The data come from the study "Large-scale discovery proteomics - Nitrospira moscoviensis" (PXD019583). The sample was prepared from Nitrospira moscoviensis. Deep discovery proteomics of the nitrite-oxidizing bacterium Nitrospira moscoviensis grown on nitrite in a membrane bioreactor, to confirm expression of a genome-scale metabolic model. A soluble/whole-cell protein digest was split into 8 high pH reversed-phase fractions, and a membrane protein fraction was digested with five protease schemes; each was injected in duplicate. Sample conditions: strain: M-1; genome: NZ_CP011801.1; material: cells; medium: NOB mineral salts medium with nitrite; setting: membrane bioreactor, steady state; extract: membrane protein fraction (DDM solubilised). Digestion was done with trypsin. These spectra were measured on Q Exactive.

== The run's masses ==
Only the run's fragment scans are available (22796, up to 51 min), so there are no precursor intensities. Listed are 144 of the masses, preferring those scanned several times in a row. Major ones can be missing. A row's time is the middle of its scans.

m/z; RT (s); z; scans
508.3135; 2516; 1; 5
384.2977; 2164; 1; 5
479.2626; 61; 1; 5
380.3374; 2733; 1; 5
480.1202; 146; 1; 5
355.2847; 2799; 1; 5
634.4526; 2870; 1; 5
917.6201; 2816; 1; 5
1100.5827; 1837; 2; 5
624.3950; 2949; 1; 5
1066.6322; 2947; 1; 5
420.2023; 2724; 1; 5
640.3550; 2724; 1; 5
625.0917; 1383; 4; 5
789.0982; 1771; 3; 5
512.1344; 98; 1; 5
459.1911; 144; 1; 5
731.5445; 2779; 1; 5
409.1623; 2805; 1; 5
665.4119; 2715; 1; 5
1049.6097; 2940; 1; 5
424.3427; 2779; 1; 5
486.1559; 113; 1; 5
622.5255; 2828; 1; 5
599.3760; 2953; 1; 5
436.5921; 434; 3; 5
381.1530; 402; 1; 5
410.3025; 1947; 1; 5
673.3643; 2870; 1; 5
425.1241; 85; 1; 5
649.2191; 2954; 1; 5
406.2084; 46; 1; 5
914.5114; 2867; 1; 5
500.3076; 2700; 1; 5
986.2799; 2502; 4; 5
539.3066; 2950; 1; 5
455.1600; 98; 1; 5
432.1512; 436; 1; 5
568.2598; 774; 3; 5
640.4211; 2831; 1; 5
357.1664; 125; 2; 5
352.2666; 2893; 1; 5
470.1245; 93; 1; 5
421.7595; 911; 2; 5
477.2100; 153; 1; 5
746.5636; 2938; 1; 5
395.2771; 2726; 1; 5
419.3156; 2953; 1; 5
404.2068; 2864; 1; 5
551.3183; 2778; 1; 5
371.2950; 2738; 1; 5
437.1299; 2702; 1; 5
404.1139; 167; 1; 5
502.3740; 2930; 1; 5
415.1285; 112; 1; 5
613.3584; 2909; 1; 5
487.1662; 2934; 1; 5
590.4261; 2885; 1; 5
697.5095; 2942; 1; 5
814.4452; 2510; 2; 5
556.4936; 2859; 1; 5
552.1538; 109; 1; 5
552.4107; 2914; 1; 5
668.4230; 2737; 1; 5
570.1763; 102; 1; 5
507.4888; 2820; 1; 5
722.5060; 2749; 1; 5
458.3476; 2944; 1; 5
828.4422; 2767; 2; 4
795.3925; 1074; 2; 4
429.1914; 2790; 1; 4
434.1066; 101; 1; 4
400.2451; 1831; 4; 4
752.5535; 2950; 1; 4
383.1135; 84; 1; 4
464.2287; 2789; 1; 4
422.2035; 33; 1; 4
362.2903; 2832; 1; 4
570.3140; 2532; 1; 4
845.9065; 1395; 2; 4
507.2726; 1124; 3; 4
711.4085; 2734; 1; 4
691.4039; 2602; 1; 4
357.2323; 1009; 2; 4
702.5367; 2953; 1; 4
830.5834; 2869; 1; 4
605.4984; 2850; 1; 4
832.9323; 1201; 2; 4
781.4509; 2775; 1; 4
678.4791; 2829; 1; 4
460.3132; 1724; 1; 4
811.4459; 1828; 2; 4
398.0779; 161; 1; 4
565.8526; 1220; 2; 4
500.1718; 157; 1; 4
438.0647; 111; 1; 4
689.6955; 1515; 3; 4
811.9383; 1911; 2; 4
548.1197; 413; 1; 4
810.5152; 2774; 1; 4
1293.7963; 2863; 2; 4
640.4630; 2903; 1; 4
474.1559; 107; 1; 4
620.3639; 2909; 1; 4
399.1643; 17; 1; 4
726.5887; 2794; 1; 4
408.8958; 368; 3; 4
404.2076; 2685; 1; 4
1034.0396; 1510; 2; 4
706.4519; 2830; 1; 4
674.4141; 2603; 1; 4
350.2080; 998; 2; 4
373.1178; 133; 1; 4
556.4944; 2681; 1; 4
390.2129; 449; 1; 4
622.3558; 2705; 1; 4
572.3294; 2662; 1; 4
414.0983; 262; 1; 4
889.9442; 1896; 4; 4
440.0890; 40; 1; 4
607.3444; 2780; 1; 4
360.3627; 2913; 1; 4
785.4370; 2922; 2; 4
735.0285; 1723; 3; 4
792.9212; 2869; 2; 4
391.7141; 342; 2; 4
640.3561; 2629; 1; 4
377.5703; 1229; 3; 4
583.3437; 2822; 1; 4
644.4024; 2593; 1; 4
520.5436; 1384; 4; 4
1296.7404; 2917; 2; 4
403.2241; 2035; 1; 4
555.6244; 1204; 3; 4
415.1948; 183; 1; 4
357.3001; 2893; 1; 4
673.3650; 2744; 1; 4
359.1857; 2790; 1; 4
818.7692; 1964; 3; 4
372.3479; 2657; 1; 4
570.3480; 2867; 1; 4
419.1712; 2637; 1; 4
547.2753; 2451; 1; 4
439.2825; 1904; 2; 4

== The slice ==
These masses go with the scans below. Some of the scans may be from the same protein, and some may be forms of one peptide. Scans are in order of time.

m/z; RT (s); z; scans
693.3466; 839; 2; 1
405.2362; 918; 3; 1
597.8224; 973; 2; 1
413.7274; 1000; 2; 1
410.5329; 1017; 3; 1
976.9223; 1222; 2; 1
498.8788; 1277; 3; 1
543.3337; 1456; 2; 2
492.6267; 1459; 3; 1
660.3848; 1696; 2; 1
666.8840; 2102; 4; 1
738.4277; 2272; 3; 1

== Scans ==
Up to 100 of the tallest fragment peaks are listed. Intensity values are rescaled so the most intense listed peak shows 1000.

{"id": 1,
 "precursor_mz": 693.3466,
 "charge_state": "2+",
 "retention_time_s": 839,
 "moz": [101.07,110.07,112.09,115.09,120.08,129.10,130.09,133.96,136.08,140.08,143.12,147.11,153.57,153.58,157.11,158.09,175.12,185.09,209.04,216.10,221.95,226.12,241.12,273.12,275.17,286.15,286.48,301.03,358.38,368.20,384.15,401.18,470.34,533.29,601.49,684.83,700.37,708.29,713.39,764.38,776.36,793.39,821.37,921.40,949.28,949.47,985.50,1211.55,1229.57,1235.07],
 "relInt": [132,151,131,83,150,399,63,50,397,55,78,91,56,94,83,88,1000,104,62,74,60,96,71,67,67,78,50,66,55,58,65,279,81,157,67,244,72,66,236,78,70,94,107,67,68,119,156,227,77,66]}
Best match: REDGSYIKFDR
Estimated probability: 0.99
Other candidates: nothing close
From: Large ribosomal subunit protein uL14 (rplN, A0A0K2G9V3)
Assigned peaks:
y1: 175.12
y8: 985.50
y10: 1229.57
b2: 286.15
b3: 401.18
b5++: 273.12
b6: 708.29
b7: 821.37
b8: 949.47
b10: 1211.55
y1-H2O: 157.11
y1-NH3: 158.09
b3-NH3: 384.15
parent-NH3++: 684.83
imm. R-NH3: 112.09
imm. F: 120.08
imm. Y: 136.08

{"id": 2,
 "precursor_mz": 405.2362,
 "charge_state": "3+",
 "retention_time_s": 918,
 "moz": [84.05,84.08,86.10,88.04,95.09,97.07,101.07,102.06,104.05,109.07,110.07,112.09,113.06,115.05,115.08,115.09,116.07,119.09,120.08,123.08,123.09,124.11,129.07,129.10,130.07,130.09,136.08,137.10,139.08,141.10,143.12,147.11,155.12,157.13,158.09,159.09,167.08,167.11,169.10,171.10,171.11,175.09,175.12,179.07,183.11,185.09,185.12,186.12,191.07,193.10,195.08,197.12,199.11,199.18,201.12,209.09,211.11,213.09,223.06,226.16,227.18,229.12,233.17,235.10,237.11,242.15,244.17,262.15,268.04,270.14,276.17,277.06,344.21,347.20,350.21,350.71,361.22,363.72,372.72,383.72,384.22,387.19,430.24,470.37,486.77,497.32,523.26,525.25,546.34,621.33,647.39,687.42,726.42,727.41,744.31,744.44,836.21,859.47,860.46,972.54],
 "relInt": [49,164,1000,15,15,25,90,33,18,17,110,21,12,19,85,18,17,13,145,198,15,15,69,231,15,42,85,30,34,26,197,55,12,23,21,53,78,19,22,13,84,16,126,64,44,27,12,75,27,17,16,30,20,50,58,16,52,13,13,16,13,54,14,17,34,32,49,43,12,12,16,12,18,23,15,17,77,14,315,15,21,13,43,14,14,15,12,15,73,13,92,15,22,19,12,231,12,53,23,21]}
Best match: IQVEAQSLIGR
Estimated probability: 0.55
Other candidates: nothing close
From: Phosphoglucomutase (pgm, A0A0K2GD12), if the peptide is right
Assigned peaks:
y1: 175.12
y7: 744.44
y7++: 372.72
y9: 972.54
y9++: 486.77
b2: 242.15
y1-NH3: 158.09
y7-H2O: 726.42
y7-NH3: 727.41
y7-H2O++: 363.72
imm. E-H2O: 84.05
imm. L/I: 86.10
imm. Q: 101.07
imm. E: 102.06
imm. R-NH3: 112.09

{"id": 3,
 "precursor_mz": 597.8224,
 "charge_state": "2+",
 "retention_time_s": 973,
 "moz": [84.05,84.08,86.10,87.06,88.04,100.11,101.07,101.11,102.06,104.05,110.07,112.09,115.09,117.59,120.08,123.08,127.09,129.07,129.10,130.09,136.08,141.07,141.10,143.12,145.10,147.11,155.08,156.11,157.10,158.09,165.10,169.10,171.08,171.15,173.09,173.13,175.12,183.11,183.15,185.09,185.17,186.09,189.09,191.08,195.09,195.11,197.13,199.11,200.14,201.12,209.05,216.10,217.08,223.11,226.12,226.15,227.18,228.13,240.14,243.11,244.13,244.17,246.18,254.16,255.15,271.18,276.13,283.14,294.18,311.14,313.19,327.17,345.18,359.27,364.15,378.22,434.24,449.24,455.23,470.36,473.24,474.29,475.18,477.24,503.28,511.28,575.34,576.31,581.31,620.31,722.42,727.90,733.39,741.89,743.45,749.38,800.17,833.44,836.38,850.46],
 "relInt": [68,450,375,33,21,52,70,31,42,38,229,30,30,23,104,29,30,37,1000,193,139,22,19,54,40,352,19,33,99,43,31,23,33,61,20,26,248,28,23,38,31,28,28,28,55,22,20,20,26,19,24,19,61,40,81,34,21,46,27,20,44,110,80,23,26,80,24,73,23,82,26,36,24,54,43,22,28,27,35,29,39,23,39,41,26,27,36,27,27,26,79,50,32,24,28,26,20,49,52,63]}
Best match: TDKQFTDLVK
Estimated probability: 0.99
Other candidates: nothing close
From: Putative TrmH family tRNA/rRNA methyltransferase YacO (yacO, A0A0K2GJM8)
Assigned peaks:
y1: 147.11
y2: 246.18
y3: 359.27
y4: 474.29
y5: 575.34
y6: 722.42
y7: 850.46
b2: 217.08
b3: 345.18
b4: 473.24
b5: 620.31
b7: 836.38
y1-H2O: 129.10
y1-NH3: 130.09
y7-NH3: 833.44
b3-H2O: 327.17
b4-H2O: 455.23
a2: 189.09
int(FTD): 364.15
int(FTDL): 477.24
imm. Q-NH3: 84.05
imm. K-NH3: 84.08
imm. L/I: 86.10
imm. D: 88.04
imm. Q: 101.07
imm. K: 101.11
imm. F: 120.08

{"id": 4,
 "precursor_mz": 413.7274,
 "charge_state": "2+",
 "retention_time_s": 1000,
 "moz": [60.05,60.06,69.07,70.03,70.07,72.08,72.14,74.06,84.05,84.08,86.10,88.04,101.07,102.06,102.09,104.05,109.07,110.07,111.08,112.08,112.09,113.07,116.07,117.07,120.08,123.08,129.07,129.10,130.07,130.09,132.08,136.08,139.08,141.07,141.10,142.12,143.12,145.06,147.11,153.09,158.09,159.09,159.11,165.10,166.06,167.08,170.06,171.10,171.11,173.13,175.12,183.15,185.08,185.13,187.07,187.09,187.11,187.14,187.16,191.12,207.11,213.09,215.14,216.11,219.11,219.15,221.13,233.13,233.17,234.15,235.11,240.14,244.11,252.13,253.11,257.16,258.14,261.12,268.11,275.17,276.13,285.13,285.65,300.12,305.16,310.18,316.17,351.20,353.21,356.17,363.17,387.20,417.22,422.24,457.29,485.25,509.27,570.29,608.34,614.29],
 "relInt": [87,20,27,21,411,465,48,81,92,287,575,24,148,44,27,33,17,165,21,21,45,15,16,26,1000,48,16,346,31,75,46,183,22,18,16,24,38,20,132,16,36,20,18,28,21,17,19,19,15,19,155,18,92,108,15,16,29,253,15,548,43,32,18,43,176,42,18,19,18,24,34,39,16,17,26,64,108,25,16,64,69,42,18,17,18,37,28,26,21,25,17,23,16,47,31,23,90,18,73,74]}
Best match: AFVSFQK
Estimated probability: 0.98
Other candidates: nothing close
From: Putative Type IV pilus biogenesis/stability protein PilW (NITMOv2_3688, A0A0K2GGJ3)
Assigned peaks:
y1: 147.11
y2: 275.17
y3: 422.24
y4: 509.27
y5: 608.34
b2: 219.11
y1-H2O: 129.10
y1-NH3: 130.09
y2-H2O: 257.16
y2-NH3: 258.14
b4-H2O: 387.20
a2: 191.12
int(SFQ): 363.17
imm. S: 60.05
imm. V: 72.08
imm. Q-NH3: 84.05
imm. K-NH3: 84.08
imm. Q: 101.07
imm. F: 120.08

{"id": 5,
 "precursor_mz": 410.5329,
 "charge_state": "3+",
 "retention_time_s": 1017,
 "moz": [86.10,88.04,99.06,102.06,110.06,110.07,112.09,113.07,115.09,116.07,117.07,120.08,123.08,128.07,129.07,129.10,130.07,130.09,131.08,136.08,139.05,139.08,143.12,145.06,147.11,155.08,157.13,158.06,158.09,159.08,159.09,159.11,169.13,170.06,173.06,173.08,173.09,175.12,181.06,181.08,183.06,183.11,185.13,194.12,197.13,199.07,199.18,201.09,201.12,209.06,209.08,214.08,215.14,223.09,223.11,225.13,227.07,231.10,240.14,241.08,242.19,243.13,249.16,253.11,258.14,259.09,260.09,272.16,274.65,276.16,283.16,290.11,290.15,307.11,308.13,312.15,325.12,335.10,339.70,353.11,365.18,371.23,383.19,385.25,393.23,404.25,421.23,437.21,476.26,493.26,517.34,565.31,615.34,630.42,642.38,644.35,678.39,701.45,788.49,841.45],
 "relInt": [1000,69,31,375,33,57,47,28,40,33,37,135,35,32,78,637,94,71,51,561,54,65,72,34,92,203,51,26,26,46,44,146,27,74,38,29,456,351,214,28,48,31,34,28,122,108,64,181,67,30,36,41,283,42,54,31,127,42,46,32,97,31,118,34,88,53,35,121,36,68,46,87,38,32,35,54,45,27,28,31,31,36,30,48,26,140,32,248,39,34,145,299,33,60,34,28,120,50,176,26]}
Best match: EDGSYIKFDR
Estimated probability: 0.99
Other candidates: nothing close
From: Large ribosomal subunit protein uL14 (rplN, A0A0K2G9V3)
Assigned peaks:
y1: 175.12
y2: 290.15
y3: 437.21
y4: 565.31
y4++: 283.16
y5: 678.39
y5++: 339.70
y6: 841.45
y6++: 421.23
y8++: 493.26
y1-NH3: 158.09
y4-NH3++: 274.65
b2-H2O: 227.07
a1: 102.06
int(DGS): 260.09
int(GSY-H2O): 290.11
int(GSY): 308.13
imm. L/I: 86.10
imm. D: 88.04
imm. R-NH3: 112.09
imm. F: 120.08
imm. Y: 136.08
Probable second peptide in the scan: AEEISAIIKEK, charge 3, m/z 410.90; its peaks: y1 147.11, b2 201.09, y2 276.16, y3 404.25, y4 517.34, y5 630.42, y6 701.45, y7 788.49

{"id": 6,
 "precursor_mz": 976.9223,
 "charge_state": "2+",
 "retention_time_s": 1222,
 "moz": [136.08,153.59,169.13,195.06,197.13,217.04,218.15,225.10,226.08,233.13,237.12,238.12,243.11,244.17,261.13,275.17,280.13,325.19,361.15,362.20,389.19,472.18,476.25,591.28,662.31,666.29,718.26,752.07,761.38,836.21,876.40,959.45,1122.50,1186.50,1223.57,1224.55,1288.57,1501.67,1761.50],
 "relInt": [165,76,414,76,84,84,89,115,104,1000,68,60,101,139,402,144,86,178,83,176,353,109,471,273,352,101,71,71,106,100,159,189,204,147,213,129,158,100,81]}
Best match: M[Oxidation]IQNYTYM[Oxidation]DVADNSGAK
Estimated probability: 0.99
Other candidates: nothing close
From: Large ribosomal subunit protein uL14 (rplN, A0A0K2G9V3)
Assigned peaks:
y2: 218.15
y3: 275.17
y4: 362.20
y5: 476.25
y6: 591.28
y7: 662.31
y8: 761.38
y9: 876.40
y11: 1186.50
b2: 261.13
b3: 389.19
b5: 666.29
y10-CH4SO: 959.45
y11-CH4SO: 1122.50
b2-CH4SO: 197.13
b3-CH4SO: 325.19
a2: 233.13
int(QN): 243.11
imm. Y: 136.08

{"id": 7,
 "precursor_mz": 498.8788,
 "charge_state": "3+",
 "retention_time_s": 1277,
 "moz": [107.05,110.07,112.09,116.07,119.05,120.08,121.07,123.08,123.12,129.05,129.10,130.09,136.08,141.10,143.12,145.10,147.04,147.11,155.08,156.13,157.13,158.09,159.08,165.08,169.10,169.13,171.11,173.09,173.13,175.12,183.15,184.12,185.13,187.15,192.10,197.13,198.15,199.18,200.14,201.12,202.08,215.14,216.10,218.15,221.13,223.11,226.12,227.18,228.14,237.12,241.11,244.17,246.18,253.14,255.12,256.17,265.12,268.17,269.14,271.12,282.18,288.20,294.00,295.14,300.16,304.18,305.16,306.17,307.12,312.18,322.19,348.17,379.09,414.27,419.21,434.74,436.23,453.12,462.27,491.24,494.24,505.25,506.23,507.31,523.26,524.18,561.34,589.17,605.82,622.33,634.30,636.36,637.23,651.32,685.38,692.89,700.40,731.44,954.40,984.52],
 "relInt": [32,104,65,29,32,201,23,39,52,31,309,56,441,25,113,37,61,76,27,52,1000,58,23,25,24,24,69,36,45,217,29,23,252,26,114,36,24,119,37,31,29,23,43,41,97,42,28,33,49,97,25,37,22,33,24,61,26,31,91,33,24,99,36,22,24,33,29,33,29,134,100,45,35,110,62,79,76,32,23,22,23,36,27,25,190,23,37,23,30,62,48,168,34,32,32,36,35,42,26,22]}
Best match: none found

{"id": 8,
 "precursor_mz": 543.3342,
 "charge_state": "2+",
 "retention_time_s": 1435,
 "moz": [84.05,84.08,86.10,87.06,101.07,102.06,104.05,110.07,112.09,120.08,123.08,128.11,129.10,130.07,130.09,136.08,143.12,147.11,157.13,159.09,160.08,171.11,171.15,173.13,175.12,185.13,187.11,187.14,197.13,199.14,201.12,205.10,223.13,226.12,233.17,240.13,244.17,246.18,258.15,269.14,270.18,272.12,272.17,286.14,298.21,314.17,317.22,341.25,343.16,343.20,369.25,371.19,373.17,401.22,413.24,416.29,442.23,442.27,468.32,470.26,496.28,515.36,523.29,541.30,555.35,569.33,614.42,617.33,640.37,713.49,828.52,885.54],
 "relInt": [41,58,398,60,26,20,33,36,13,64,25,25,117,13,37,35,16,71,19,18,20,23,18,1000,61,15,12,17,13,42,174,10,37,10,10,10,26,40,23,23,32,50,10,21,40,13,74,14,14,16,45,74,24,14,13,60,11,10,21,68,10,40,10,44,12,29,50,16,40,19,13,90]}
Best match: SLGDVVVVAVK
Estimated probability: 0.99
Other candidates: nothing close
From: Large ribosomal subunit protein uL14 (rplN, A0A0K2G9V3)
Assigned peaks:
y1: 147.11
y2: 246.18
y3: 317.22
y4: 416.29
y5: 515.36
y6: 614.42
y7: 713.49
y8: 828.52
y9: 885.54
b2: 201.12
b3: 258.15
b4: 373.17
y1-H2O: 129.10
y1-NH3: 130.09
b3-H2O: 240.13
a2: 173.13
int(LG-CO): 143.12
int(LG): 171.11
int(VV-CO): 171.15
int(VV): 199.14
int(VVA): 270.18
int(GDV): 272.12
int(LGD): 286.14
int(VVV): 298.21
int(DVV): 314.17
int(VVVA): 369.25
int(GDVV): 371.19
int(DVVV): 413.24
imm. K-NH3: 84.08
imm. L/I: 86.10

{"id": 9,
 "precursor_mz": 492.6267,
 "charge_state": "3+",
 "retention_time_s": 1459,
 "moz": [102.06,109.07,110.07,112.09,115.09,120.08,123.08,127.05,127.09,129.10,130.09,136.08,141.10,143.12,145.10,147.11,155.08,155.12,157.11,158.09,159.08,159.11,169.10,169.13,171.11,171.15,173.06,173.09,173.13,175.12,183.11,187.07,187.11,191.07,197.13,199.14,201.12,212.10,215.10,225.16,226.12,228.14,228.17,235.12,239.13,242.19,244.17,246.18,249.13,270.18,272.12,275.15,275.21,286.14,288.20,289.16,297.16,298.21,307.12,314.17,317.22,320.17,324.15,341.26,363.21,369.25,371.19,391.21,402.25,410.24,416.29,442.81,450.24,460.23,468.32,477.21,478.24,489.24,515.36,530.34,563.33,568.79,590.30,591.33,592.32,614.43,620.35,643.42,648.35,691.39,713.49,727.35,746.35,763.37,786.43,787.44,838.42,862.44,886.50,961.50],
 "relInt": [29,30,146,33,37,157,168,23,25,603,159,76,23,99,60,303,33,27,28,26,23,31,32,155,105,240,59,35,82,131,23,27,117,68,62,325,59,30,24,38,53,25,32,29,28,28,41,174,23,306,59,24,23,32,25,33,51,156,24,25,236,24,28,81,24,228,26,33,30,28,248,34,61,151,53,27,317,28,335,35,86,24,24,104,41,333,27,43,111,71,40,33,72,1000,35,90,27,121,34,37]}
Relative to scan 8, the neutral mass is about 390.20 Da heavier. The peaks in common include that scan's y1, y2, y3, y4, y5, y6 and y7. Shifted by that mass: scan 8's b2 to 591.33 (b5 here), b3 to 648.35 (b6 here), b4 to 763.37 (b7 here).
Best match: RYASLGDVVVVAVK
Estimated probability: 0.99
Other candidates: nothing close
From: Large ribosomal subunit protein uL14 (rplN, A0A0K2G9V3)
Assigned peaks:
y1: 147.11
y2: 246.18
y3: 317.22
y3++: 159.11
y4: 416.29
y5: 515.36
y6: 614.43
y7: 713.49
b2: 320.17
b3: 391.21
b4: 478.24
b5: 591.33
b6: 648.35
b7: 763.37
b8: 862.44
y1-H2O: 129.10
y1-NH3: 130.09
y2-H2O: 228.17
b4-H2O: 460.23
b7-NH3: 746.35
a4: 450.24
a5: 563.33
a6: 620.35
int(LG-CO): 143.12
int(AS): 159.08
int(LG): 171.11
int(VV-CO): 171.15
int(GD): 173.06
int(SL-CO): 173.13
int(SL-H2O): 183.11
int(DV-CO): 187.11
int(VV): 199.14
int(SL): 201.12
int(DV): 215.10
int(VVA): 270.18
int(GDV): 272.12
int(VVV): 298.21
int(DVV): 314.17
int(VVVA): 369.25
int(GDVV): 371.19
imm. R-NH3: 112.09
imm. Y: 136.08

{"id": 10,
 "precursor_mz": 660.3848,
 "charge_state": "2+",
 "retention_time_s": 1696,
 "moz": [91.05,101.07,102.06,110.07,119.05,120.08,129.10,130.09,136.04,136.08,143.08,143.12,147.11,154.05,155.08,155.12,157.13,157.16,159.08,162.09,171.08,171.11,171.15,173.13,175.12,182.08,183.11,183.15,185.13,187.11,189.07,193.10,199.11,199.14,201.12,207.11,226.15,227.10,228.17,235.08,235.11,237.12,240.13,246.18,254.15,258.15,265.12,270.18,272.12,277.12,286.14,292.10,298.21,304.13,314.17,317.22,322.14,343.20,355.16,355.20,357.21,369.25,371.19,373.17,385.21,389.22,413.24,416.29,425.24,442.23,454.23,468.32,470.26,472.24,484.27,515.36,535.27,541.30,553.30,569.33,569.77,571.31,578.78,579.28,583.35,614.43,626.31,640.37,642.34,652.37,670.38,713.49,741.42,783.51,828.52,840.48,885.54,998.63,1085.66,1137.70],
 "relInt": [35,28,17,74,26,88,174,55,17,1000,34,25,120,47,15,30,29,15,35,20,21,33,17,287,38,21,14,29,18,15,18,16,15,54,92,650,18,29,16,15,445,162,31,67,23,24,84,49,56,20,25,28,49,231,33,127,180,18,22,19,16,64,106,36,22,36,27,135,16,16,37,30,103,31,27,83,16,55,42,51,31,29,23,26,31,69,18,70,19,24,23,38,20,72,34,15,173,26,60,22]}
Relative to scan 9, this peptide measures about 156.10 Da lighter. Recurring here: that scan's y1, y2, y3, y4, y5, y6 and y7. Shifted by that mass: that scan's b3 to 235.11 (b2 here), b4 to 322.14 (b3 here).
Best match: YASLGDVVVVAVK
Estimated probability: 0.99
Other candidates: nothing close
From: Large ribosomal subunit protein uL14 (rplN, A0A0K2G9V3)
Assigned peaks:
y1: 147.11
y2: 246.18
y3: 317.22
y4: 416.29
y5: 515.36
y6: 614.43
y7: 713.49
y8: 828.52
y9: 885.54
y10: 998.63
y11: 1085.66
b2: 235.11
b3: 322.14
y1-H2O: 129.10
y1-NH3: 130.09
y2-H2O: 228.17
b3-H2O: 304.13
a2: 207.11
int(LG-CO): 143.12
int(AS): 159.08
int(LG): 171.11
int(VV-CO): 171.15
int(SL-CO): 173.13
int(SL-H2O): 183.11
int(VV): 199.14
int(SL): 201.12
int(SLG-H2O): 240.13
int(SLG): 258.15
int(VVA): 270.18
int(GDV): 272.12
int(LGD): 286.14
int(VVV): 298.21
int(DVV): 314.17
int(VVVA): 369.25
int(GDVV): 371.19
int(SLGD): 373.17
int(LGDV): 385.21
int(DVVV): 413.24
imm. Y: 136.08

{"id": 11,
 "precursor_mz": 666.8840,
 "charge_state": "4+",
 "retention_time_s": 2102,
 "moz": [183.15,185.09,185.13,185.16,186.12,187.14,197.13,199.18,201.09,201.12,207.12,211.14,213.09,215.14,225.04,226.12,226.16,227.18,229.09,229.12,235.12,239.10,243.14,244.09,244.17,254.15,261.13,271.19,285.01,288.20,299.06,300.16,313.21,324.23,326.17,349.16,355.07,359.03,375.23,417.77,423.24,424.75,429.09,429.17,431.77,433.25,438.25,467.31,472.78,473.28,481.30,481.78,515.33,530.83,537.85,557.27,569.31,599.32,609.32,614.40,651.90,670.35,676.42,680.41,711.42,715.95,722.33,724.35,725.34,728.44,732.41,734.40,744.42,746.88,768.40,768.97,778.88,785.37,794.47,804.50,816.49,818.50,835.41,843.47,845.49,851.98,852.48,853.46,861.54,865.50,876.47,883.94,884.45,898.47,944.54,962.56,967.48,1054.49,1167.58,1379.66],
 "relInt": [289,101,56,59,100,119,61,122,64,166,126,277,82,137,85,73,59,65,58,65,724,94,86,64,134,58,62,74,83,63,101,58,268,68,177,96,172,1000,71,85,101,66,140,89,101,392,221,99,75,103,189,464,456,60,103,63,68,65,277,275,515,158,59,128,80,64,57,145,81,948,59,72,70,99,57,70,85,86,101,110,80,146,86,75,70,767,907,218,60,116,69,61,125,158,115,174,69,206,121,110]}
Best match: RREPPLLVILDGVEDPHNVGAVLR
Estimated probability: 0.99
Other candidates: nothing close
From: Putative TrmH family tRNA/rRNA methyltransferase YacO (yacO, A0A0K2GJM8)
Assigned peaks:
y2: 288.20
y5: 515.33
y6: 614.40
y7: 728.44
y8: 865.50
y8++: 433.25
y9: 962.56
y9++: 481.78
b2: 313.21
b6++: 375.23
b7++: 431.77
b8++: 481.30
b9++: 537.85
b11++: 651.90
b12++: 680.41
b14++: 794.47
b15++: 851.98
y7-NH3: 711.42
y8-NH3++: 424.75
b7-NH3: 845.49
b15-NH3++: 843.47
int(PLL): 324.23
int(PHN): 349.16
b15++ isotope: 852.48

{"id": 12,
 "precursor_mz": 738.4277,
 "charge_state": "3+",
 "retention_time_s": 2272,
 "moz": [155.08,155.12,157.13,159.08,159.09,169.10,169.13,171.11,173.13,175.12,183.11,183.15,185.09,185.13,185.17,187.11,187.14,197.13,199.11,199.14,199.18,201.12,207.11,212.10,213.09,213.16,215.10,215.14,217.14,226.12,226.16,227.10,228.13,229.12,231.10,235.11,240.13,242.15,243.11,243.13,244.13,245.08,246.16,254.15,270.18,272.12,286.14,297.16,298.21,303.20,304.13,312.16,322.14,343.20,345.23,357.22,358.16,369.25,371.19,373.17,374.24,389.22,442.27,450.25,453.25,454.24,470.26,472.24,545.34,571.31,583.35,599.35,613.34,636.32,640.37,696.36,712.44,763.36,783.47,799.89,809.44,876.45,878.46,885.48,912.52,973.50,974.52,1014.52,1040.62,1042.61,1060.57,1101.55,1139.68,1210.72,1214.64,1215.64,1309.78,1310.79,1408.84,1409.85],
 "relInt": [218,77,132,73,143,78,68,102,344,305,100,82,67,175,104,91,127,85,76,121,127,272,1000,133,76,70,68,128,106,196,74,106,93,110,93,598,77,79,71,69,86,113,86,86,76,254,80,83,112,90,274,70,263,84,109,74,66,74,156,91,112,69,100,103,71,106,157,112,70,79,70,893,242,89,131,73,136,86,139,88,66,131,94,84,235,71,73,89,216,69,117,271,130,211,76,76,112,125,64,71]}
Relative to scan 10, the neutral mass is about 893.51 Da heavier. The peaks in common include that scan's b2 and b3. Moved by the same mass: that scan's y1 to 1040.62 (y10 here), y2 to 1139.68 (y11 here), y3 to 1210.72 (y12 here), y4 to 1309.78 (y13 here), y5 to 1408.84 (y14 here).
Best match: YASLGDVVVVAVKEAIPQAGVK
Estimated probability: 0.99
Other candidates: nothing close
From: Large ribosomal subunit protein uL14 (rplN, A0A0K2G9V3)
Assigned peaks:
y3: 303.20
y4: 374.24
y6: 599.35
y7: 712.44
y8: 783.47
y9: 912.52
y10: 1040.62
y11: 1139.68
y12: 1210.72
y13: 1309.78
y14: 1408.84
b2: 235.11
b3: 322.14
y4-NH3: 357.22
b3-H2O: 304.13
a2: 207.11
int(AGV): 228.13
int(VVA): 270.18
int(GDV): 272.12
int(LGD): 286.14
int(PQA): 297.16
int(VVV): 298.21
int(VVVA): 369.25
int(GDVV): 371.19
int(SLGD): 373.17
int(KEAI): 442.27
int(PQAGV): 453.25
y13 isotope: 1310.79
y14 isotope: 1409.85
Probable second peptide in the scan: YKDLQDIIAILGMDELSEDDKTVVAR, charge 4, m/z 738.39; its peaks: y1 175.12, y2 246.16, y3 345.23, y5 545.34, b6 763.36, b7 876.45, b9 1060.57

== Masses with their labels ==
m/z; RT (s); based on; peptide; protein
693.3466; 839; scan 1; REDGSYIKFDR; rplN
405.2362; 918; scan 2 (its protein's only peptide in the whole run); IQVEAQSLIGR (uncertain); pgm, if the peptide is right (rests on one peptide)
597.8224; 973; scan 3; TDKQFTDLVK; yacO
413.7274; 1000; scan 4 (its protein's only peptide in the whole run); AFVSFQK; Putative Type IV pilus biogenesis/stability protein PilW (A0A0K2GGJ3) (rests on one peptide)
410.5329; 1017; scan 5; EDGSYIKFDR; rplN
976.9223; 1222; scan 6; M[Oxidation]IQNYTYM[Oxidation]DVADNSGAK; rplN
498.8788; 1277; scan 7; unknown; -
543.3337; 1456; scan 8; SLGDVVVVAVK; rplN
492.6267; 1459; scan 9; RYASLGDVVVVAVK; rplN
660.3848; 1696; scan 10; YASLGDVVVVAVK; rplN
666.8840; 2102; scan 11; RREPPLLVILDGVEDPHNVGAVLR; yacO
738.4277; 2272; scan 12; YASLGDVVVVAVKEAIPQAGVK; rplN

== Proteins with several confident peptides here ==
- Scans 1, 5, 6, 8, 9, 10 and 12: 7 peptides of Large ribosomal subunit protein uL14 (rplN, A0A0K2G9V3). These scans cover residues 1-17, 31-53 and 71-81 of its 122 residues.
- Scans 3 and 11: 2 peptides of Putative TrmH family tRNA/rRNA methyltransferase YacO (yacO, A0A0K2GJM8). These scans cover residues 38-47 and 98-121 of its 256 residues.